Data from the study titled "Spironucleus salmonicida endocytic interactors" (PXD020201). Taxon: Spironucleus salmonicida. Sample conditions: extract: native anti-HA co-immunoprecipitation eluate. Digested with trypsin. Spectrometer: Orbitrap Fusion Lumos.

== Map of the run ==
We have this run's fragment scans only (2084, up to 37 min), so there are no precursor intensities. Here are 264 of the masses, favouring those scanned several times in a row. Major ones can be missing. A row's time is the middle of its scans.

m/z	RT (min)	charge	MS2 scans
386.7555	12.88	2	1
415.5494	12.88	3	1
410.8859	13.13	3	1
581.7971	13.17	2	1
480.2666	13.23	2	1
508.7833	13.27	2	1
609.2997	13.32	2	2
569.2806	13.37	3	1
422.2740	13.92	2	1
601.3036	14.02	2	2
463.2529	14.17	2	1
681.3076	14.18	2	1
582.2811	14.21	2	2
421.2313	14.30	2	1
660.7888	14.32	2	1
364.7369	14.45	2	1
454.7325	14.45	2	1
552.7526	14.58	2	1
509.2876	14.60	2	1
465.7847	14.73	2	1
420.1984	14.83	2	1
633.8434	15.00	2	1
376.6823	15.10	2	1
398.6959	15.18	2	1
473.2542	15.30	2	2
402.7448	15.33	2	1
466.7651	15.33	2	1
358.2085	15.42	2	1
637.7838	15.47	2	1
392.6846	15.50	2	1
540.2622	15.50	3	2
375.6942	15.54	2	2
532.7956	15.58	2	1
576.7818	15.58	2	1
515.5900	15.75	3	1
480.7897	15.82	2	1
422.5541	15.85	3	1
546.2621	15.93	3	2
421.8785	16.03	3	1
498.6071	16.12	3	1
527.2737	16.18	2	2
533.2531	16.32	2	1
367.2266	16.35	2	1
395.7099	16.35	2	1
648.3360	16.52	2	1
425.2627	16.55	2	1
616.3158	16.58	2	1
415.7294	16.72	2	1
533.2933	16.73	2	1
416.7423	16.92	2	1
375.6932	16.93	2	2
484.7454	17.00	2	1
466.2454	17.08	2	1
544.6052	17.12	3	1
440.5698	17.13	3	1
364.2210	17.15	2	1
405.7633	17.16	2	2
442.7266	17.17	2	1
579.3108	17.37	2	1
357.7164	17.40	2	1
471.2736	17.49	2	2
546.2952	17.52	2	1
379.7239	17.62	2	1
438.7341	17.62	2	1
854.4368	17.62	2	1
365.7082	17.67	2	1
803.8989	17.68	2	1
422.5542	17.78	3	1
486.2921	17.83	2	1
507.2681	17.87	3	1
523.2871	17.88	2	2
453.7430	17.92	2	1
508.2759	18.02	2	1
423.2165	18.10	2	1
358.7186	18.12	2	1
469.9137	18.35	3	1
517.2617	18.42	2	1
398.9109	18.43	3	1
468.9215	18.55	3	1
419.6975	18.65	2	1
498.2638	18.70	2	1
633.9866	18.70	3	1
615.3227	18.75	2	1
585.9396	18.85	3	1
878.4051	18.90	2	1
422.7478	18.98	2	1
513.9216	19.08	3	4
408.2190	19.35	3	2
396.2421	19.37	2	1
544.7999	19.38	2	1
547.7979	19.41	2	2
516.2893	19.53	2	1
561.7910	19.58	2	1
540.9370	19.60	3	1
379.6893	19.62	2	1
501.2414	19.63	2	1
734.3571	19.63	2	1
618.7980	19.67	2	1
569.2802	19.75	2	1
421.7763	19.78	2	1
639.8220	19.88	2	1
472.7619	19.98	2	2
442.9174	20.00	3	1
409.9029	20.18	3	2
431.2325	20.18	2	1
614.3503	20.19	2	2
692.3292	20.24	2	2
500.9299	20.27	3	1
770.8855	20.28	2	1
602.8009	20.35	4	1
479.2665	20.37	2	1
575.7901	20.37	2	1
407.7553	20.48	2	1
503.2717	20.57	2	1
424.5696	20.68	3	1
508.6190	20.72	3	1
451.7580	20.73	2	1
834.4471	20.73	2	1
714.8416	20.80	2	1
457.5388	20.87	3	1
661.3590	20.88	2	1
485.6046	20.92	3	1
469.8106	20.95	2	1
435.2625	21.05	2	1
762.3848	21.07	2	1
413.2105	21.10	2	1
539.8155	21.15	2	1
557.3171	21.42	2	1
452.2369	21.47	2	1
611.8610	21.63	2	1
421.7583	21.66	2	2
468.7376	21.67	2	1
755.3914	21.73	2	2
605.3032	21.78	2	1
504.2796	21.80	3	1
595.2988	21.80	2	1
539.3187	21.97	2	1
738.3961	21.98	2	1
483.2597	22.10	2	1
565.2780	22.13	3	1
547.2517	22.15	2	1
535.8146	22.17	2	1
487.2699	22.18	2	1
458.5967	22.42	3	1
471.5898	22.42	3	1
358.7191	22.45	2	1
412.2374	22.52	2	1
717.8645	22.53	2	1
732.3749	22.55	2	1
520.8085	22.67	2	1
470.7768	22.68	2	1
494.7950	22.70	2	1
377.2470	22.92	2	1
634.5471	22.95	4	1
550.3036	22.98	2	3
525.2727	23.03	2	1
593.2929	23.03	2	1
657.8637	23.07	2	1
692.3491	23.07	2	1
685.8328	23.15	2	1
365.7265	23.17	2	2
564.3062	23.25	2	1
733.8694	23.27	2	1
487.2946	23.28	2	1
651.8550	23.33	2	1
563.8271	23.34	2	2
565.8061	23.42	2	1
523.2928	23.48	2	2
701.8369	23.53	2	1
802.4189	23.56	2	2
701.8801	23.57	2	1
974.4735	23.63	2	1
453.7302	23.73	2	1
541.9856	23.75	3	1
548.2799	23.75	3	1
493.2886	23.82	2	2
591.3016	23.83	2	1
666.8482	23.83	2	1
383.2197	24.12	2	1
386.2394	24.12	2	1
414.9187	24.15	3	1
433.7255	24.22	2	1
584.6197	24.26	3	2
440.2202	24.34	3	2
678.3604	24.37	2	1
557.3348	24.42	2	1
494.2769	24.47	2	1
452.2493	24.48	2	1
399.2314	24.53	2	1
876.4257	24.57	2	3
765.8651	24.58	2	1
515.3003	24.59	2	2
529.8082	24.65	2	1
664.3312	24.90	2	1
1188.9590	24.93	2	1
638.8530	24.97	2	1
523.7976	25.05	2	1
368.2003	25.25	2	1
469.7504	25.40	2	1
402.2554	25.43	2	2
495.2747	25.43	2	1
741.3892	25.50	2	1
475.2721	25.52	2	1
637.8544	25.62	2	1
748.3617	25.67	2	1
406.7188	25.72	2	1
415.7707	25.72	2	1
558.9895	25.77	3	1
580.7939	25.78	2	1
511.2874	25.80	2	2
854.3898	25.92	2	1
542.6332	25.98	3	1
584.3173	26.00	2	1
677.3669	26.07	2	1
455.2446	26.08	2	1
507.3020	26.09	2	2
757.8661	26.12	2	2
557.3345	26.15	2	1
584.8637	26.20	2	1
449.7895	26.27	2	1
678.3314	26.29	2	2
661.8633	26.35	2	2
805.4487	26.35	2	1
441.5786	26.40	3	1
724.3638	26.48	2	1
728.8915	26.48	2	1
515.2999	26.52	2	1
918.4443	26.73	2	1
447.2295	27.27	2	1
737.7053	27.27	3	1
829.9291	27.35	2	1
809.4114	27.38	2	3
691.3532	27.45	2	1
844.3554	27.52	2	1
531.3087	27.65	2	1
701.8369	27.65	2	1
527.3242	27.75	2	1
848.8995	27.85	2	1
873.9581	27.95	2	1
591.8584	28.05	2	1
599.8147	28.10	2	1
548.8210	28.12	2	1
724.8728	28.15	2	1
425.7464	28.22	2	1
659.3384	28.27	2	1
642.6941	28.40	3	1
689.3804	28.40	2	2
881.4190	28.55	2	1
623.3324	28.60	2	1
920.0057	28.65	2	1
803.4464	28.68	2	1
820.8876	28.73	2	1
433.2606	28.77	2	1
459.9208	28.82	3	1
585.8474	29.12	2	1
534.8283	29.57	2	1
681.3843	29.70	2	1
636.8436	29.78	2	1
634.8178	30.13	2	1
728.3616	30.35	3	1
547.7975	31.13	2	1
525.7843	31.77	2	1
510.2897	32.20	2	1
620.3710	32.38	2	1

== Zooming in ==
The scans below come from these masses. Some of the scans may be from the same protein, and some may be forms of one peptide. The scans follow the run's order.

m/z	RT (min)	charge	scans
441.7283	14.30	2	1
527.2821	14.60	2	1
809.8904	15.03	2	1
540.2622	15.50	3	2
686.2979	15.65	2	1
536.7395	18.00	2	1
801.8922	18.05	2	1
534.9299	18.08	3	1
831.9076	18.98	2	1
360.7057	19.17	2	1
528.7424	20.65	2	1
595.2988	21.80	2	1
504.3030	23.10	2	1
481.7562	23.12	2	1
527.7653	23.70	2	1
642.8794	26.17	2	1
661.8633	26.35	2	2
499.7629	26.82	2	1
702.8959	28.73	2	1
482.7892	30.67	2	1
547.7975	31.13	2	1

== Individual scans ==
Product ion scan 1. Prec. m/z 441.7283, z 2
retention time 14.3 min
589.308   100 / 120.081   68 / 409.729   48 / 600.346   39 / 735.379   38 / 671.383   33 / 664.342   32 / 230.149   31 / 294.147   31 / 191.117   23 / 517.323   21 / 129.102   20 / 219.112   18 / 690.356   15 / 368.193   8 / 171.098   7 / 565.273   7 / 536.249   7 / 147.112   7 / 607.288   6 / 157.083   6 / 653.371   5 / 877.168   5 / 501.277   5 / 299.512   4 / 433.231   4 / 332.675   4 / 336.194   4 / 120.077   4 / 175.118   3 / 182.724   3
Peptide matches:
1. FAVRDM[Oxidation]K [99%]
Source protein: Elongation factor 1-alpha (SS50377_16931, V6LHU9)
Annotated peaks:
589.308   100 "b5" / 120.081   68 "immonium F" / 409.729   48 "parent-CH4SO(2+)" / 600.346   39 "y5-CH4SO" / 735.379   38 "y6" / 671.383   33 "y6-CH4SO" / 664.342   32 "y5" / 230.149   31 "y2-CH4SO" / 294.147   31 "y2" / 191.117   23 "a2" / 517.323   21 "n/a" / 129.102   20 "y1-H2O" / 219.112   18 "b2" / 690.356   15 "n/a" / 368.193   8 "y6(2+)" / 171.098   7 "n/a" / 565.273   7 "y4" / 536.249   7 "n/a" / 147.112   7 "y1" / 607.288   6 "n/a" / 157.083   6 "n/a" / 653.371   5 "n/a" / 877.168   5 "n/a" / 501.277   5 "y4-CH4SO" / 299.512   4 "n/a" / 433.231   4 "n/a" / 332.675   4 "y5(2+)" / 336.194   4 "y6-CH4SO(2+)" / 120.077   4 "n/a" / 175.118   3 "n/a" / 182.724   3 "n/a"

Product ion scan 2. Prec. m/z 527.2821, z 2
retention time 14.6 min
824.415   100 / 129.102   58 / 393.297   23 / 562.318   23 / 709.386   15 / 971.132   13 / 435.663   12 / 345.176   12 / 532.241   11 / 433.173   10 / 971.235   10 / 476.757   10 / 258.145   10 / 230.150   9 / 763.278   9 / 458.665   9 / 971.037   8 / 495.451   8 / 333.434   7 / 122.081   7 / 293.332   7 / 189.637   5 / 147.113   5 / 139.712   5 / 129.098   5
Peptide matches:
1. TKDFTSVQK [99%]
Source protein: Kinase, NAK (SS50377_16937, V6LG59)
Annotated peaks:
824.415   100 "y7" / 129.102   58 "y1-H2O" / 393.297   23 "n/a" / 562.318   23 "y5" / 709.386   15 "y6" / 971.132   13 "n/a" / 435.663   12 "n/a" / 345.176   12 "b3" / 532.241   11 "n/a" / 433.173   10 "n/a" / 971.235   10 "n/a" / 476.757   10 "y8(2+)" / 258.145   10 "y2-NH3" / 230.150   9 "b2" / 763.278   9 "n/a" / 458.665   9 "n/a" / 971.037   8 "n/a" / 495.451   8 "n/a" / 333.434   7 "n/a" / 122.081   7 "n/a" / 293.332   7 "n/a" / 189.637   5 "n/a" / 147.113   5 "y1" / 139.712   5 "n/a" / 129.098   5 "n/a"

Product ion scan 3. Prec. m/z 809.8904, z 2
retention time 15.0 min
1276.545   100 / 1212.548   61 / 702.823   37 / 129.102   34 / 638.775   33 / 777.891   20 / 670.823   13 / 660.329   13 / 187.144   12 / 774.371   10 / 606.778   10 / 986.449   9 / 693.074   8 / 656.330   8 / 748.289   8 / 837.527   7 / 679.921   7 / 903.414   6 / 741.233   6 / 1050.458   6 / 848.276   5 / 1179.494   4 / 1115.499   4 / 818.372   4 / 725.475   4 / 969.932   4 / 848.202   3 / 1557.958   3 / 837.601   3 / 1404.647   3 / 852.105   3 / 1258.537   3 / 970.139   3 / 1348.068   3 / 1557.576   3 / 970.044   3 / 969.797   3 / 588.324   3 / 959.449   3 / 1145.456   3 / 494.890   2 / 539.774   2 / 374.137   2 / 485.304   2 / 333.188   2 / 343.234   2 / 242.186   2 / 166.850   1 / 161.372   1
Peptide matches:
1. TLKPEM[Oxidation]ENPTEASR [99%]
Source protein: Elongation factor 1-alpha (SS50377_16931, V6LHU9)
Annotated peaks:
1276.545   100 "y11" / 1212.548   61 "y11-CH4SO" / 702.823   37 "y12(2+)" / 129.102   34 "n/a" / 638.775   33 "y11(2+)" / 777.891   20 "parent-CH4SO(2+)" / 670.823   13 "y12-CH4SO(2+)" / 660.329   13 "y6" / 187.144   12 "a2" / 774.371   10 "y7" / 606.778   10 "y11-CH4SO(2+)" / 986.449   9 "y9-CH4SO" / 693.074   8 "n/a" / 656.330   8 "n/a" / 748.289   8 "n/a" / 837.527   7 "n/a" / 679.921   7 "n/a" / 903.414   6 "y8" / 741.233   6 "n/a" / 1050.458   6 "y9" / 848.276   5 "n/a" / 1179.494   4 "y10" / 1115.499   4 "y10-CH4SO" / 818.372   4 "n/a" / 725.475   4 "n/a" / 969.932   4 "n/a" / 848.202   3 "n/a" / 1557.958   3 "n/a" / 837.601   3 "n/a" / 1404.647   3 "y12" / 852.105   3 "n/a" / 1258.537   3 "y11-H2O" / 970.139   3 "n/a" / 1348.068   3 "n/a" / 1557.576   3 "n/a" / 970.044   3 "n/a" / 969.797   3 "n/a" / 588.324   3 "n/a" / 959.449   3 "b8" / 1145.456   3 "n/a" / 494.890   2 "n/a" / 539.774   2 "n/a" / 374.137   2 "internal-PEM[Oxidation]" / 485.304   2 "n/a" / 333.188   2 "y3" / 343.234   2 "b3" / 242.186   2 "internal-LK" / 166.850   1 "n/a" / 161.372   1 "n/a"

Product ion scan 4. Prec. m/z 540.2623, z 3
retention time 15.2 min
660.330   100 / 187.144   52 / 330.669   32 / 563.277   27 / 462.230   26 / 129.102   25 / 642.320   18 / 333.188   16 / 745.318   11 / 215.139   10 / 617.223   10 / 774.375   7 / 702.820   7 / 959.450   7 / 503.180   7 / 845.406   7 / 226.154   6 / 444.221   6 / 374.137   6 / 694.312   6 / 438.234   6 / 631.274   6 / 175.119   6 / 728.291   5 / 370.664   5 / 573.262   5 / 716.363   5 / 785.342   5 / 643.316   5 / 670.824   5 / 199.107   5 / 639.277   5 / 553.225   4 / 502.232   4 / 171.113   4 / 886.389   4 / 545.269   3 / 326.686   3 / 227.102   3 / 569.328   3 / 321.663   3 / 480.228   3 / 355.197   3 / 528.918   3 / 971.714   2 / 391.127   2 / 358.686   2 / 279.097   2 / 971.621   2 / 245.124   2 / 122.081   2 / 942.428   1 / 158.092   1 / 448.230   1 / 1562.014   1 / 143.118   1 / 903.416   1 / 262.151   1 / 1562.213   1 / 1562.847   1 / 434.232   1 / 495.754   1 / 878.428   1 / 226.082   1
Same neutral mass as scan 3, in a different charge state and at about the same time. Shared peaks include that scan's b8, y3, y6, y7, y8 and y12(2+).
Peptide matches:
1. TLKPEM[Oxidation]ENPTEASR [99%]
Source protein: Elongation factor 1-alpha (SS50377_16931, V6LHU9)
Annotated peaks:
660.330   100 "y6" / 187.144   52 "a2" / 330.669   32 "y6(2+)" / 563.277   27 "y5" / 462.230   26 "y4" / 129.102   25 "n/a" / 642.320   18 "y6-H2O" / 333.188   16 "y3" / 745.318   11 "n/a" / 215.139   10 "b2" / 617.223   10 "internal-PEM[Oxidation]EN" / 774.375   7 "y7" / 702.820   7 "y12(2+)" / 959.450   7 "b8" / 503.180   7 "internal-PEM[Oxidation]E" / 845.406   7 "b7" / 226.154   6 "internal-KP" / 444.221   6 "y4-H2O" / 374.137   6 "internal-PEM[Oxidation]" / 694.312   6 "y12-NH3(2+)" / 438.234   6 "n/a" / 631.274   6 "n/a" / 175.119   6 "y1" / 728.291   5 "n/a" / 370.664   5 "n/a" / 573.262   5 "n/a" / 716.363   5 "b6" / 785.342   5 "n/a" / 643.316   5 "n/a" / 670.824   5 "y12-CH4SO(2+)" / 199.107   5 "internal-PT" / 639.277   5 "n/a" / 553.225   4 "n/a" / 502.232   4 "internal-KPEM[Oxidation]" / 171.113   4 "internal-PT-CO" / 886.389   4 "y8-NH3" / 545.269   3 "y5-H2O" / 326.686   3 "n/a" / 227.102   3 "internal-PE" / 569.328   3 "b5" / 321.663   3 "y6-H2O(2+)" / 480.228   3 "b8(2+)" / 355.197   3 "internal-KPE" / 528.918   3 "n/a" / 971.714   2 "n/a" / 391.127   2 "internal-M[Oxidation]EN" / 358.686   2 "b6(2+)" / 279.097   2 "n/a" / 971.621   2 "n/a" / 245.124   2 "y2-NH3" / 122.081   2 "n/a" / 942.428   1 "b8-NH3" / 158.092   1 "y1-NH3" / 448.230   1 "n/a" / 1562.014   1 "n/a" / 143.118   1 "n/a" / 903.416   1 "y8" / 262.151   1 "y2" / 1562.213   1 "n/a" / 1562.847   1 "n/a" / 434.232   1 "n/a" / 495.754   1 "n/a" / 878.428   1 "n/a" / 226.082   1 "n/a"

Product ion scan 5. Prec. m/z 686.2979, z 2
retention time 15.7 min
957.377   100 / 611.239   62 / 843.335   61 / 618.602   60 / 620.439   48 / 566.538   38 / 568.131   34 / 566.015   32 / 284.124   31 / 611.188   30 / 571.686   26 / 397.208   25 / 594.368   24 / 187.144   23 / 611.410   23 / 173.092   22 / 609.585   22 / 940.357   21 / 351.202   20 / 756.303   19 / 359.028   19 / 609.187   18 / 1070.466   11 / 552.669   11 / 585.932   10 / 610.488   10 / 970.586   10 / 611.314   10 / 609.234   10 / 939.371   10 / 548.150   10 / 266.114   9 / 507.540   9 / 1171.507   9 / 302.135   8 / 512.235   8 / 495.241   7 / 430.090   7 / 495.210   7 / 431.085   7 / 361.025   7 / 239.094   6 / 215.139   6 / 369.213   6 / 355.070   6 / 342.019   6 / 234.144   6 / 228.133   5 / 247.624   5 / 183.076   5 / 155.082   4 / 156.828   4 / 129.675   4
Peptide matches:
1. EATINSDEDYSK [99%]
Source protein: Uncharacterized protein (SS50377_16353, V6LHL0)
Annotated peaks:
957.377   100 "y8" / 611.239   62 "n/a" / 843.335   61 "y7" / 618.602   60 "n/a" / 620.439   48 "n/a" / 566.538   38 "n/a" / 568.131   34 "n/a" / 566.015   32 "n/a" / 284.124   31 "b3-H2O" / 611.188   30 "n/a" / 571.686   26 "n/a" / 397.208   25 "y3" / 594.368   24 "n/a" / 187.144   23 "n/a" / 611.410   23 "n/a" / 173.092   22 "a2" / 609.585   22 "n/a" / 940.357   21 "y8-NH3" / 351.202   20 "n/a" / 756.303   19 "y6" / 359.028   19 "n/a" / 609.187   18 "n/a" / 1070.466   11 "y9" / 552.669   11 "n/a" / 585.932   10 "n/a" / 610.488   10 "n/a" / 970.586   10 "n/a" / 611.314   10 "n/a" / 609.234   10 "n/a" / 939.371   10 "y8-H2O" / 548.150   10 "n/a" / 266.114   9 "n/a" / 507.540   9 "n/a" / 1171.507   9 "y10" / 302.135   8 "b3" / 512.235   8 "y4" / 495.241   7 "n/a" / 430.090   7 "n/a" / 495.210   7 "y4-NH3" / 431.085   7 "n/a" / 361.025   7 "n/a" / 239.094   6 "n/a" / 215.139   6 "n/a" / 369.213   6 "n/a" / 355.070   6 "n/a" / 342.019   6 "n/a" / 234.144   6 "y2" / 228.133   5 "n/a" / 247.624   5 "n/a" / 183.076   5 "b2-H2O" / 155.082   4 "n/a" / 156.828   4 "n/a" / 129.675   4 "n/a"

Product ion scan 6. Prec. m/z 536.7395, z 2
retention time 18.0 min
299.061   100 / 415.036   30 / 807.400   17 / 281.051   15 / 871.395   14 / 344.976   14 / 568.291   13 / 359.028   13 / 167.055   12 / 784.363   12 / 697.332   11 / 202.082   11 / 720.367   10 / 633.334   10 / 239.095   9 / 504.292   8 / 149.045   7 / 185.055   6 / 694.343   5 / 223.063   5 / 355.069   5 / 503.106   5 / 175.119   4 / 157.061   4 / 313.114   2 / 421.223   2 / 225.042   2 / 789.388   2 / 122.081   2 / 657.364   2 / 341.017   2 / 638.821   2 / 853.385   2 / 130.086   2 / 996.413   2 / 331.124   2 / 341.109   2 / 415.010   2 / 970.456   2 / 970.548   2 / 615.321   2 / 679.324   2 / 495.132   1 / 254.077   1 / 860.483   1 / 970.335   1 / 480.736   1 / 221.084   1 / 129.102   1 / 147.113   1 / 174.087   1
Peptide matches:
1. SNSSEFM[Oxidation]VR [99%]
Source protein: Uncharacterized protein (SS50377_16353, V6LHL0)
Annotated peaks:
299.061   100 "n/a" / 415.036   30 "n/a" / 807.400   17 "y7-CH4SO" / 281.051   15 "n/a" / 871.395   14 "y7" / 344.976   14 "n/a" / 568.291   13 "y4" / 359.028   13 "n/a" / 167.055   12 "n/a" / 784.363   12 "y6" / 697.332   11 "y5" / 202.082   11 "b2" / 720.367   10 "y6-CH4SO" / 633.334   10 "y5-CH4SO" / 239.095   9 "n/a" / 504.292   8 "y4-CH4SO" / 149.045   7 "n/a" / 185.055   6 "b2-NH3" / 694.343   5 "n/a" / 223.063   5 "n/a" / 355.069   5 "n/a" / 503.106   5 "n/a" / 175.119   4 "y1" / 157.061   4 "n/a" / 313.114   2 "n/a" / 421.223   2 "y3" / 225.042   2 "n/a" / 789.388   2 "n/a" / 122.081   2 "n/a" / 657.364   2 "n/a" / 341.017   2 "n/a" / 638.821   2 "n/a" / 853.385   2 "y7-H2O" / 130.086   2 "n/a" / 996.413   2 "n/a" / 331.124   2 "n/a" / 341.109   2 "n/a" / 415.010   2 "n/a" / 970.456   2 "n/a" / 970.548   2 "n/a" / 615.321   2 "n/a" / 679.324   2 "y5-H2O" / 495.132   1 "n/a" / 254.077   1 "n/a" / 860.483   1 "n/a" / 970.335   1 "n/a" / 480.736   1 "n/a" / 221.084   1 "n/a" / 129.102   1 "n/a" / 147.113   1 "n/a" / 174.087   1 "a2"

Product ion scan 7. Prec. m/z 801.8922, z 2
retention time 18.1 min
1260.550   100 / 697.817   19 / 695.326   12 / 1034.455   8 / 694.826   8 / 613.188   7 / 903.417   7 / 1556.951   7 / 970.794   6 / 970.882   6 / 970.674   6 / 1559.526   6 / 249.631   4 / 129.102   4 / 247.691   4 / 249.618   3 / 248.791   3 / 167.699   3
Against scan 3, this peptide measures about 16.00 Da lighter. Shared peaks include that scan's y8. Moved by the same mass, divided by the ion's charge: that scan's y9 to 1034.455, y11 to 1260.550, y12(2+) to 694.826.
Peptide matches:
1. TLKPEMENPTEASR [90%]
Source protein: Elongation factor 1-alpha (SS50377_16931, V6LHU9)
Annotated peaks:
1260.550   100 "y11" / 697.817   19 "n/a" / 695.326   12 "y12(2+) 13C" / 1034.455   8 "y9" / 694.826   8 "y12(2+)" / 613.188   7 "n/a" / 903.417   7 "y8" / 1556.951   7 "n/a" / 970.794   6 "n/a" / 970.882   6 "n/a" / 970.674   6 "n/a" / 1559.526   6 "n/a" / 249.631   4 "n/a" / 129.102   4 "n/a" / 247.691   4 "n/a" / 249.618   3 "n/a" / 248.791   3 "n/a" / 167.699   3 "n/a"

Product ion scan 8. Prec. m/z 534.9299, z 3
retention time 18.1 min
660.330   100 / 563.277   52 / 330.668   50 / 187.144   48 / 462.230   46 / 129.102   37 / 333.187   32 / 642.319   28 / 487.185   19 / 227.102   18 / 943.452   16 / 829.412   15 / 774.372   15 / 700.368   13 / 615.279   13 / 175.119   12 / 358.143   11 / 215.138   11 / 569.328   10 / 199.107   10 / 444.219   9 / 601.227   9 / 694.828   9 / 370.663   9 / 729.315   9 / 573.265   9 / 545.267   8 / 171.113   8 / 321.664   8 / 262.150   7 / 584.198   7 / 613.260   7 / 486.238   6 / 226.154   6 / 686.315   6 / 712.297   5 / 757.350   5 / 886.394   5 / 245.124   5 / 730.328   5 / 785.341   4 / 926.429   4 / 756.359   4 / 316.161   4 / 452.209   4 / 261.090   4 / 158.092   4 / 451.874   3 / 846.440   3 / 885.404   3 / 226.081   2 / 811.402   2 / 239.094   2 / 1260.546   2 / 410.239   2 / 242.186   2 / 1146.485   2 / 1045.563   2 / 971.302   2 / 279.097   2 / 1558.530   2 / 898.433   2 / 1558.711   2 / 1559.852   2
Against scan 4, this peptide measures about 16.00 Da lighter. Recurring here: scan 4's y1, y2, y3, y4, y5, y6, y6(2+) and y7. Moved by the same mass, divided by the ion's charge: scan 4's b6 to 700.368, b7 to 829.412, b8 to 943.452, y12(2+) to 694.828.
Peptide matches:
1. TLKPEMENPTEASR [99%]
Source protein: Elongation factor 1-alpha (SS50377_16931, V6LHU9)
Annotated peaks:
660.330   100 "y6" / 563.277   52 "y5" / 330.668   50 "y6(2+)" / 187.144   48 "a2" / 462.230   46 "y4" / 129.102   37 "n/a" / 333.187   32 "y3" / 642.319   28 "y6-H2O" / 487.185   19 "internal-PEME" / 227.102   18 "internal-PE" / 943.452   16 "b8" / 829.412   15 "b7" / 774.372   15 "y7" / 700.368   13 "b6" / 615.279   13 "n/a" / 175.119   12 "y1" / 358.143   11 "internal-PEM" / 215.138   11 "b2" / 569.328   10 "b5" / 199.107   10 "internal-PT" / 444.219   9 "y4-H2O" / 601.227   9 "internal-PEMEN" / 694.828   9 "y12(2+)" / 370.663   9 "n/a" / 729.315   9 "n/a" / 573.265   9 "n/a" / 545.267   8 "y5-H2O" / 171.113   8 "internal-PT-CO" / 321.664   8 "y6-H2O(2+)" / 262.150   7 "y2" / 584.198   7 "n/a" / 613.260   7 "n/a" / 486.238   6 "internal-KPEM" / 226.154   6 "internal-KP" / 686.315   6 "y12-NH3(2+)" / 712.297   5 "n/a" / 757.350   5 "y7-NH3" / 886.394   5 "y8-NH3" / 245.124   5 "y2-NH3" / 730.328   5 "n/a" / 785.341   4 "n/a" / 926.429   4 "b8-NH3" / 756.359   4 "y7-H2O" / 316.161   4 "y3-NH3" / 452.209   4 "y8(2+)" / 261.090   4 "internal-EM" / 158.092   4 "y1-NH3" / 451.874   3 "n/a" / 846.440   3 "n/a" / 885.404   3 "y8-H2O" / 226.081   2 "n/a" / 811.402   2 "b7-H2O" / 239.094   2 "n/a" / 1260.546   2 "y11" / 410.239   2 "n/a" / 242.186   2 "internal-LK" / 1146.485   2 "n/a" / 1045.563   2 "n/a" / 971.302   2 "n/a" / 279.097   2 "n/a" / 1558.530   2 "n/a" / 898.433   2 "n/a" / 1558.711   2 "n/a" / 1559.852   2 "n/a"

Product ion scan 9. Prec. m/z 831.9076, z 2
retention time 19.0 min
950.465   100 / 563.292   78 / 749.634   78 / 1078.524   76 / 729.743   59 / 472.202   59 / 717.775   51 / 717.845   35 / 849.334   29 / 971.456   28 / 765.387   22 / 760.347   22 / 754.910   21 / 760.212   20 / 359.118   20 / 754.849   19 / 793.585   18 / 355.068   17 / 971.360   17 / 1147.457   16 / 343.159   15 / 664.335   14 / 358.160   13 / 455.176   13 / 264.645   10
Peptide matches:
1. INDEIQGQTTPQYR [99%]
Source protein: Kinase, NAK (SS50377_16937, V6LG59)
Annotated peaks:
950.465   100 "y8" / 563.292   78 "y4" / 749.634   78 "n/a" / 1078.524   76 "y9" / 729.743   59 "n/a" / 472.202   59 "b4" / 717.775   51 "n/a" / 717.845   35 "n/a" / 849.334   29 "n/a" / 971.456   28 "n/a" / 765.387   22 "y6" / 760.347   22 "n/a" / 754.910   21 "n/a" / 760.212   20 "n/a" / 359.118   20 "internal-NDE" / 754.849   19 "n/a" / 793.585   18 "n/a" / 355.068   17 "n/a" / 971.360   17 "n/a" / 1147.457   16 "n/a" / 343.159   15 "b3" / 664.335   14 "y5" / 358.160   13 "internal-DEI" / 455.176   13 "b4-NH3" / 264.645   10 "n/a"

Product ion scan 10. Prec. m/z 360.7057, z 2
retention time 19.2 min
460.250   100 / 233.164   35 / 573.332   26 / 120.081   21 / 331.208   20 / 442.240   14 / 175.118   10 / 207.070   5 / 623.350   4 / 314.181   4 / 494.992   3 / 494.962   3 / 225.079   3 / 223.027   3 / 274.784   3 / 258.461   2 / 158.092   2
Peptide matches: no confident match

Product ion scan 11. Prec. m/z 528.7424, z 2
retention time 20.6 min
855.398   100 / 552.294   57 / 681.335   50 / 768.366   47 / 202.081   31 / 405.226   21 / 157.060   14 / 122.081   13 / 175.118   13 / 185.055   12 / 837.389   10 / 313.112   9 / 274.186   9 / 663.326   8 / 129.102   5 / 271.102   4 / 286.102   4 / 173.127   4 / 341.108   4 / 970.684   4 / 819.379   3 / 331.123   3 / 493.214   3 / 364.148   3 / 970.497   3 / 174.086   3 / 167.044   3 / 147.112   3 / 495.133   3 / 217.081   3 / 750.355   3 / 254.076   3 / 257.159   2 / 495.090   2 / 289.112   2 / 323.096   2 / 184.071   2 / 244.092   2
Relative to scan 6, this peptide measures about 15.99 Da lighter. Recurring here: that scan's b2 and y1. Moved by the same mass: that scan's y3 to 405.226, y4 to 552.294, y5 to 681.335, y6 to 768.366, y7 to 855.398.
Peptide matches:
1. SNSSEFMVR [99%]
Source protein: Uncharacterized protein (SS50377_16353, V6LHL0)
Annotated peaks:
855.398   100 "y7" / 552.294   57 "y4" / 681.335   50 "y5" / 768.366   47 "y6" / 202.081   31 "b2" / 405.226   21 "y3" / 157.060   14 "n/a" / 122.081   13 "n/a" / 175.118   13 "y1" / 185.055   12 "b2-NH3" / 837.389   10 "y7-H2O" / 313.112   9 "n/a" / 274.186   9 "y2" / 663.326   8 "y5-H2O" / 129.102   5 "n/a" / 271.102   4 "b3-H2O" / 286.102   4 "n/a" / 173.127   4 "n/a" / 341.108   4 "n/a" / 970.684   4 "n/a" / 819.379   3 "n/a" / 331.123   3 "n/a" / 493.214   3 "n/a" / 364.148   3 "internal-SEF" / 970.497   3 "n/a" / 174.086   3 "a2" / 167.044   3 "n/a" / 147.112   3 "n/a" / 495.133   3 "n/a" / 217.081   3 "internal-SE" / 750.355   3 "y6-H2O" / 254.076   3 "n/a" / 257.159   2 "y2-NH3" / 495.090   2 "n/a" / 289.112   2 "b3" / 323.096   2 "n/a" / 184.071   2 "b2-H2O" / 244.092   2 "n/a"

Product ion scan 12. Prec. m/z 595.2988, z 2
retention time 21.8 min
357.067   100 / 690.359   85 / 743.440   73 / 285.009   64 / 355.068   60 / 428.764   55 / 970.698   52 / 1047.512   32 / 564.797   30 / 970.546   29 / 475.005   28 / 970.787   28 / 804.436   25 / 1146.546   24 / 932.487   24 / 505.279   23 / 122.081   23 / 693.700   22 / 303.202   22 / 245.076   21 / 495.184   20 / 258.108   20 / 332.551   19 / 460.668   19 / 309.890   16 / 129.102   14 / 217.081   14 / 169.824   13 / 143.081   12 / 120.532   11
Peptide matches:
1. AADELNAAMVGK [90%]
Source protein: Annexin (SS50377_12156, V6LSY3)
Annotated peaks:
357.067   100 "n/a" / 690.359   85 "y7" / 743.440   73 "n/a" / 285.009   64 "n/a" / 355.068   60 "n/a" / 428.764   55 "n/a" / 970.698   52 "n/a" / 1047.512   32 "y10" / 564.797   30 "n/a" / 970.546   29 "n/a" / 475.005   28 "n/a" / 970.787   28 "n/a" / 804.436   25 "n/a" / 1146.546   24 "n/a" / 932.487   24 "y9" / 505.279   23 "y5" / 122.081   23 "n/a" / 693.700   22 "n/a" / 303.202   22 "y3" / 245.076   21 "n/a" / 495.184   20 "n/a" / 258.108   20 "b3" / 332.551   19 "n/a" / 460.668   19 "n/a" / 309.890   16 "n/a" / 129.102   14 "y1-H2O" / 217.081   14 "n/a" / 169.824   13 "n/a" / 143.081   12 "b2" / 120.532   11 "n/a"

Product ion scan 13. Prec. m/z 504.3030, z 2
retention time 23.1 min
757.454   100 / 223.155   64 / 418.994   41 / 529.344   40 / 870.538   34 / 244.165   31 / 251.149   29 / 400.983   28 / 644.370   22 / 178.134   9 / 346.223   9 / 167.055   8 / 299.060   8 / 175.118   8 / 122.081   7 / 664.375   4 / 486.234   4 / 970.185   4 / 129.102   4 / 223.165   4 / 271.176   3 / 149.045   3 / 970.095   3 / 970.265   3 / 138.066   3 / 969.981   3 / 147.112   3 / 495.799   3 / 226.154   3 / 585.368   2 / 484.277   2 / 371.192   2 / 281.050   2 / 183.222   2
Peptide matches:
1. HIIDAAVLR [99%]
Source protein: Uncharacterized protein (SS50377_16353, V6LHL0)
Annotated peaks:
757.454   100 "y7" / 223.155   64 "a2" / 418.994   41 "n/a" / 529.344   40 "y5" / 870.538   34 "y8" / 244.165   31 "n/a" / 251.149   29 "b2" / 400.983   28 "n/a" / 644.370   22 "y6" / 178.134   9 "n/a" / 346.223   9 "b3-H2O" / 167.055   8 "n/a" / 299.060   8 "n/a" / 175.118   8 "y1" / 122.081   7 "n/a" / 664.375   4 "n/a" / 486.234   4 "n/a" / 970.185   4 "n/a" / 129.102   4 "n/a" / 223.165   4 "n/a" / 271.176   3 "y2-NH3" / 149.045   3 "n/a" / 970.095   3 "n/a" / 970.265   3 "n/a" / 138.066   3 "n/a" / 969.981   3 "n/a" / 147.112   3 "n/a" / 495.799   3 "n/a" / 226.154   3 "n/a" / 585.368   2 "n/a" / 484.277   2 "n/a" / 371.192   2 "internal-IDAA" / 281.050   2 "n/a" / 183.222   2 "n/a"

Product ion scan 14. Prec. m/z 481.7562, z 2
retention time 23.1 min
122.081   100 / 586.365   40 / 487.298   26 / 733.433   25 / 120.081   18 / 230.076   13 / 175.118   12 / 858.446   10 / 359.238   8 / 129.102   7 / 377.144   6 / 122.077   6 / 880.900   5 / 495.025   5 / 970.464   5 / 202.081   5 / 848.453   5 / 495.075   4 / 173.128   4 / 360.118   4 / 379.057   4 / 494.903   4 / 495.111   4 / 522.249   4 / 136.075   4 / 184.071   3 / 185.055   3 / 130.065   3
Peptide matches:
1. NDFVQAIR [99%]
Source protein: Uncharacterized protein (SS50377_16353, V6LHL0)
Annotated peaks:
122.081   100 "n/a" / 586.365   40 "y5" / 487.298   26 "y4" / 733.433   25 "y6" / 120.081   18 "immonium F" / 230.076   13 "b2" / 175.118   12 "y1" / 858.446   10 "n/a" / 359.238   8 "y3" / 129.102   7 "n/a" / 377.144   6 "b3" / 122.077   6 "n/a" / 880.900   5 "n/a" / 495.025   5 "n/a" / 970.464   5 "n/a" / 202.081   5 "a2" / 848.453   5 "y7" / 495.075   4 "n/a" / 173.128   4 "n/a" / 360.118   4 "b3-NH3" / 379.057   4 "n/a" / 494.903   4 "n/a" / 495.111   4 "n/a" / 522.249   4 "n/a" / 136.075   4 "n/a" / 184.071   3 "n/a" / 185.055   3 "n/a" / 130.065   3 "n/a"

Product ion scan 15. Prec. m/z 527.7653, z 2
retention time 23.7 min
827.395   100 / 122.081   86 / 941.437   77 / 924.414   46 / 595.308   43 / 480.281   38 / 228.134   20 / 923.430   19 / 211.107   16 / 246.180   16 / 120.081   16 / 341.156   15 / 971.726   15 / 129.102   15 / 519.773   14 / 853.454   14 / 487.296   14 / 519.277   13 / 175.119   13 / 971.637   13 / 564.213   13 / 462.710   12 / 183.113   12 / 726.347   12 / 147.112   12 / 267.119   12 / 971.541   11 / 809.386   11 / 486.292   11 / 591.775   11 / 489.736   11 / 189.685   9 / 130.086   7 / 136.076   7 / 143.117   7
Peptide matches:
1. INTMDSFVK [99%]
Source protein: Uncharacterized protein (SS50377_16353, V6LHL0)
Annotated peaks:
827.395   100 "y7" / 122.081   86 "n/a" / 941.437   77 "y8" / 924.414   46 "y8-NH3" / 595.308   43 "y5" / 480.281   38 "y4" / 228.134   20 "b2" / 923.430   19 "y8-H2O" / 211.107   16 "b2-NH3" / 246.180   16 "y2" / 120.081   16 "immonium F" / 341.156   15 "n/a" / 971.726   15 "n/a" / 129.102   15 "y1-H2O" / 519.773   14 "n/a" / 853.454   14 "n/a" / 487.296   14 "n/a" / 519.277   13 "n/a" / 175.119   13 "n/a" / 971.637   13 "n/a" / 564.213   13 "n/a" / 462.710   12 "y8-NH3(2+)" / 183.113   12 "n/a" / 726.347   12 "y6" / 147.112   12 "y1" / 267.119   12 "n/a" / 971.541   11 "n/a" / 809.386   11 "y7-H2O" / 486.292   11 "n/a" / 591.775   11 "n/a" / 489.736   11 "n/a" / 189.685   9 "n/a" / 130.086   7 "y1-NH3" / 136.076   7 "n/a" / 143.117   7 "n/a"

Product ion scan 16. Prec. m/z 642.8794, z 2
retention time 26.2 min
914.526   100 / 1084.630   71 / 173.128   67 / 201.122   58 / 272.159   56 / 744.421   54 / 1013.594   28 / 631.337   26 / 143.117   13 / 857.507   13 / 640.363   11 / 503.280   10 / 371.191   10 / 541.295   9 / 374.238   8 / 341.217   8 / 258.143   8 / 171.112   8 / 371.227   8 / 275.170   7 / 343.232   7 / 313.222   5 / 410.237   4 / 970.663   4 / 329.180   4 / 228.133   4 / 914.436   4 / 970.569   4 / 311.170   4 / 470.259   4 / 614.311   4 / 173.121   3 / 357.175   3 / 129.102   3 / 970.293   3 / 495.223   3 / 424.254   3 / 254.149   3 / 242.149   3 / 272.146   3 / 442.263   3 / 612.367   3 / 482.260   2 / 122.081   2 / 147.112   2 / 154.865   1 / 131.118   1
Peptide matches:
1. TVAVGIIQEVQK [99%]
Source protein: Elongation factor 1-alpha (SS50377_16931, V6LHU9)
Annotated peaks:
914.526   100 "y8" / 1084.630   71 "y10" / 173.128   67 "a2" / 201.122   58 "b2" / 272.159   56 "b3" / 744.421   54 "y6" / 1013.594   28 "y9" / 631.337   26 "y5" / 143.117   13 "internal-VA-CO" / 857.507   13 "y7" / 640.363   11 "n/a" / 503.280   10 "y4" / 371.191   10 "internal-IQE" / 541.295   9 "n/a" / 374.238   8 "y3" / 341.217   8 "internal-AVGI" / 258.143   8 "y2-NH3" / 171.112   8 "internal-VA" / 371.227   8 "b4" / 275.170   7 "y2" / 343.232   7 "a4" / 313.222   5 "n/a" / 410.237   4 "b5-H2O" / 970.663   4 "n/a" / 329.180   4 "n/a" / 228.133   4 "internal-VQ" / 914.436   4 "n/a" / 970.569   4 "n/a" / 311.170   4 "n/a" / 470.259   4 "internal-IQEV" / 614.311   4 "y5-NH3" / 173.121   3 "n/a" / 357.175   3 "internal-QEV" / 129.102   3 "y1-H2O" / 970.293   3 "n/a" / 495.223   3 "n/a" / 424.254   3 "n/a" / 254.149   3 "b3-H2O" / 242.149   3 "internal-IQ" / 272.146   3 "n/a" / 442.263   3 "n/a" / 612.367   3 "n/a" / 482.260   2 "n/a" / 122.081   2 "n/a" / 147.112   2 "y1" / 154.865   1 "n/a" / 131.118   1 "n/a"

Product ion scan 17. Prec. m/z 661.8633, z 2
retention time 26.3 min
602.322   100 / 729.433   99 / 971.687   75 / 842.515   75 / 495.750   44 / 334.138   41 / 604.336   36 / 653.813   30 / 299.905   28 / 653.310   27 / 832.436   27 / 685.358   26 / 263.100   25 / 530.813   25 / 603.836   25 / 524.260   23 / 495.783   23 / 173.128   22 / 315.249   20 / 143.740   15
Peptide matches:
1. FDAFLQKLNAR [90%]
Source protein: Elongation factor 1-alpha (SS50377_16931, V6LHU9)
Annotated peaks:
602.322   100 "n/a" / 729.433   99 "y6" / 971.687   75 "n/a" / 842.515   75 "y7" / 495.750   44 "n/a" / 334.138   41 "b3" / 604.336   36 "n/a" / 653.813   30 "n/a" / 299.905   28 "n/a" / 653.310   27 "n/a" / 832.436   27 "b7-H2O" / 685.358   26 "n/a" / 263.100   25 "b2" / 530.813   25 "y9(2+)" / 603.836   25 "n/a" / 524.260   23 "n/a" / 495.783   23 "n/a" / 173.128   22 "n/a" / 315.249   20 "n/a" / 143.740   15 "n/a"

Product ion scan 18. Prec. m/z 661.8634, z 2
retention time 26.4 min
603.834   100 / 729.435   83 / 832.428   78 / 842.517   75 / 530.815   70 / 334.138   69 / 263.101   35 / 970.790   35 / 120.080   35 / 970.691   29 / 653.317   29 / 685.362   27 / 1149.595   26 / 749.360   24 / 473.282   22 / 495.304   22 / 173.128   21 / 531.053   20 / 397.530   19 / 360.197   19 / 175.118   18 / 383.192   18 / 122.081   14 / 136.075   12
Same precursor as scan 17 and at about the same time. Shared peaks include scan 17's b2, b3, y6, y7 and y9(2+).
Peptide matches:
1. FDAFLQKLNAR [99%]
Source protein: Elongation factor 1-alpha (SS50377_16931, V6LHU9)
Annotated peaks:
603.834   100 "n/a" / 729.435   83 "y6" / 832.428   78 "b7-H2O" / 842.517   75 "y7" / 530.815   70 "y9(2+)" / 334.138   69 "b3" / 263.101   35 "b2" / 970.790   35 "n/a" / 120.080   35 "immonium F" / 970.691   29 "n/a" / 653.317   29 "n/a" / 685.362   27 "n/a" / 1149.595   26 "n/a" / 749.360   24 "n/a" / 473.282   22 "y4" / 495.304   22 "n/a" / 173.128   21 "n/a" / 531.053   20 "n/a" / 397.530   19 "n/a" / 360.197   19 "y3" / 175.118   18 "y1" / 383.192   18 "n/a" / 122.081   14 "n/a" / 136.075   12 "n/a"

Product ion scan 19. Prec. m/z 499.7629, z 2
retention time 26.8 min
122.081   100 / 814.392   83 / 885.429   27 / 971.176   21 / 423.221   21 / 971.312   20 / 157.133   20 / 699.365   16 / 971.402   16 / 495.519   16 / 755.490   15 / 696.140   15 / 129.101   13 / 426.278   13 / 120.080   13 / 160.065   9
Peptide matches:
1. LADYLFEK [99%]
Source protein: Annexin (SS50377_12156, V6LSY3)
Annotated peaks:
122.081   100 "n/a" / 814.392   83 "y6" / 885.429   27 "y7" / 971.176   21 "n/a" / 423.221   21 "y3" / 971.312   20 "n/a" / 157.133   20 "a2" / 699.365   16 "y5" / 971.402   16 "n/a" / 495.519   16 "n/a" / 755.490   15 "n/a" / 696.140   15 "n/a" / 129.101   13 "y1-H2O" / 426.278   13 "n/a" / 120.080   13 "immonium F" / 160.065   9 "n/a"

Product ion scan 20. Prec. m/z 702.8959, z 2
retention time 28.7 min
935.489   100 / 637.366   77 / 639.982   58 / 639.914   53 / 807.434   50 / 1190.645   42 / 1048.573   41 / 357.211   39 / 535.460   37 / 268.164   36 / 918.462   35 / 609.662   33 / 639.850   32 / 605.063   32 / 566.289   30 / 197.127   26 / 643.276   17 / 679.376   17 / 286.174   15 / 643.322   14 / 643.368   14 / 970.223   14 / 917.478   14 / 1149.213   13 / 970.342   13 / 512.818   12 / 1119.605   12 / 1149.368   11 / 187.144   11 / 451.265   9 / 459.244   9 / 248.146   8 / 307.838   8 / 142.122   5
Peptide matches:
1. LTAAIQQLDLYR [99%]
Source protein: WD domain, G-beta repeat-containing protein (SS50377_14959, V6LK64)
Annotated peaks:
935.489   100 "y7" / 637.366   77 "n/a" / 639.982   58 "n/a" / 639.914   53 "n/a" / 807.434   50 "y6" / 1190.645   42 "y10" / 1048.573   41 "y8" / 357.211   39 "b4" / 535.460   37 "n/a" / 268.164   36 "b3-H2O" / 918.462   35 "y7-NH3" / 609.662   33 "n/a" / 639.850   32 "n/a" / 605.063   32 "n/a" / 566.289   30 "y4" / 197.127   26 "b2-H2O" / 643.276   17 "n/a" / 679.376   17 "y5" / 286.174   15 "b3" / 643.322   14 "n/a" / 643.368   14 "n/a" / 970.223   14 "n/a" / 917.478   14 "y7-H2O" / 1149.213   13 "n/a" / 970.342   13 "n/a" / 512.818   12 "n/a" / 1119.605   12 "y9" / 1149.368   11 "n/a" / 187.144   11 "a2" / 451.265   9 "y3" / 459.244   9 "y7-H2O(2+)" / 248.146   8 "n/a" / 307.838   8 "n/a" / 142.122   5 "n/a"

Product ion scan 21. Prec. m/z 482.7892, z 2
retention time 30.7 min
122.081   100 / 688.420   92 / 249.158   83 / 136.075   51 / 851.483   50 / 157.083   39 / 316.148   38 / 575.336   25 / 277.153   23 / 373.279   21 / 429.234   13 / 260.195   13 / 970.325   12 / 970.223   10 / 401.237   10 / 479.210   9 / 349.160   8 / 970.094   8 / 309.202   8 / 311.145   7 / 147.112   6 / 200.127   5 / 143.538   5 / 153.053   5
Peptide matches:
1. IYLSDILK [95%]
Source protein: Uncharacterized protein (SS50377_16353, V6LHL0)
Annotated peaks:
122.081   100 "n/a" / 688.420   92 "y6" / 249.158   83 "a2" / 136.075   51 "immonium Y" / 851.483   50 "y7" / 157.083   39 "n/a" / 316.148   38 "internal-LSD" / 575.336   25 "y5" / 277.153   23 "b2" / 373.279   21 "y3" / 429.234   13 "internal-LSDI" / 260.195   13 "y2" / 970.325   12 "n/a" / 970.223   10 "n/a" / 401.237   10 "n/a" / 479.210   9 "internal-YLSD" / 349.160   8 "n/a" / 970.094   8 "n/a" / 309.202   8 "n/a" / 311.145   7 "n/a" / 147.112   6 "y1" / 200.127   5 "n/a" / 143.538   5 "n/a" / 153.053   5 "n/a"

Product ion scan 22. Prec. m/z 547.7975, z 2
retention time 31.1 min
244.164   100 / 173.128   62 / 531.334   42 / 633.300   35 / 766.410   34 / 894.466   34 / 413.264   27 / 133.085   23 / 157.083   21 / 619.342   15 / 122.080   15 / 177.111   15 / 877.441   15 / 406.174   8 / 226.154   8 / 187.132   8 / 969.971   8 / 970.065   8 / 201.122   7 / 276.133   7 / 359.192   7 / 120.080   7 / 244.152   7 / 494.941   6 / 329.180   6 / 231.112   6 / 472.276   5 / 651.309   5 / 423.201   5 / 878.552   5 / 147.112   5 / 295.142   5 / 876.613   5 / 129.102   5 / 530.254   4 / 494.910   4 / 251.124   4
Peptide matches:
1. SIQFFLDPK [99%]
Source protein: Uncharacterized protein (SS50377_16353, V6LHL0)
Annotated peaks:
244.164   100 "y2" / 173.128   62 "a2" / 531.334   42 "n/a" / 633.300   35 "n/a" / 766.410   34 "y6" / 894.466   34 "y7" / 413.264   27 "n/a" / 133.085   23 "n/a" / 157.083   21 "n/a" / 619.342   15 "y5" / 122.080   15 "n/a" / 177.111   15 "n/a" / 877.441   15 "y7-NH3" / 406.174   8 "n/a" / 226.154   8 "y2-H2O" / 187.132   8 "n/a" / 969.971   8 "n/a" / 970.065   8 "n/a" / 201.122   7 "b2" / 276.133   7 "internal-QF" / 359.192   7 "y3" / 120.080   7 "immonium F" / 244.152   7 "n/a" / 494.941   6 "n/a" / 329.180   6 "b3" / 231.112   6 "n/a" / 472.276   5 "y4" / 651.309   5 "n/a" / 423.201   5 "internal-QFF" / 878.552   5 "n/a" / 147.112   5 "y1" / 295.142   5 "internal-FF" / 876.613   5 "n/a" / 129.102   5 "y1-H2O" / 530.254   4 "n/a" / 494.910   4 "n/a" / 251.124   4 "n/a"

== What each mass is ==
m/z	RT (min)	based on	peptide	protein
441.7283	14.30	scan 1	FAVRDM[Oxidation]K	Elongation factor 1-alpha (V6LHU9)
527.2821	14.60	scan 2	TKDFTSVQK	Kinase, NAK (V6LG59)
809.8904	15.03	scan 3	TLKPEM[Oxidation]ENPTEASR	Elongation factor 1-alpha (V6LHU9)
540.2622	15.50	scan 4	TLKPEM[Oxidation]ENPTEASR	Elongation factor 1-alpha (V6LHU9)
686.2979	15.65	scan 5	EATINSDEDYSK	Uncharacterized protein (V6LHL0)
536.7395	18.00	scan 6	SNSSEFM[Oxidation]VR	Uncharacterized protein (V6LHL0)
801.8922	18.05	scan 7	TLKPEMENPTEASR	Elongation factor 1-alpha (V6LHU9)
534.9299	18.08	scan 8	TLKPEMENPTEASR	Elongation factor 1-alpha (V6LHU9)
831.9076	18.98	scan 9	INDEIQGQTTPQYR	Kinase, NAK (V6LG59)
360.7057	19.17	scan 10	unknown	-
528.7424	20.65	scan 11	SNSSEFMVR	Uncharacterized protein (V6LHL0)
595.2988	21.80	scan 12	AADELNAAMVGK	Annexin (V6LSY3)
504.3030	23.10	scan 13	HIIDAAVLR	Uncharacterized protein (V6LHL0)
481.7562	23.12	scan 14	NDFVQAIR	Uncharacterized protein (V6LHL0)
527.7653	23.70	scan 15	INTMDSFVK	Uncharacterized protein (V6LHL0)
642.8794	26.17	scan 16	TVAVGIIQEVQK	Elongation factor 1-alpha (V6LHU9)
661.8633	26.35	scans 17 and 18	FDAFLQKLNAR	Elongation factor 1-alpha (V6LHU9)
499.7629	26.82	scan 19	LADYLFEK	Annexin (V6LSY3)
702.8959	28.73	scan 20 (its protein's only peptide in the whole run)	LTAAIQQLDLYR	WD domain, G-beta repeat-containing protein (V6LK64) (rests on one peptide)
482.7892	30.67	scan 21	IYLSDILK	Uncharacterized protein (V6LHL0)
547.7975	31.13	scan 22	SIQFFLDPK	Uncharacterized protein (V6LHL0)

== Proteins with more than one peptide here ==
- Scans 1, 3, 4, 7, 8, 16, 17 and 18: 4 peptides of Elongation factor 1-alpha (SS50377_16931, V6LHU9). These scans cover residues 361-385, 413-419 and 421-432 of its 438 residues.
- Scans 2 and 9: 2 peptides of Kinase, NAK (SS50377_16937, V6LG59). These scans cover residues 183-196 and 297-305 of its 503 residues.
- Scans 5, 6, 11, 13, 14, 15, 21 and 22: 7 peptides of Uncharacterized protein (SS50377_16353, V6LHL0). These scans cover residues 14-25, 69-77, 148-164, 213-221 and 399-415 of its 445 residues.
- Scans 12 and 19: 2 peptides of Annexin (SS50377_12156, V6LSY3). These scans cover residues 21-32 and 172-179 of its 313 residues.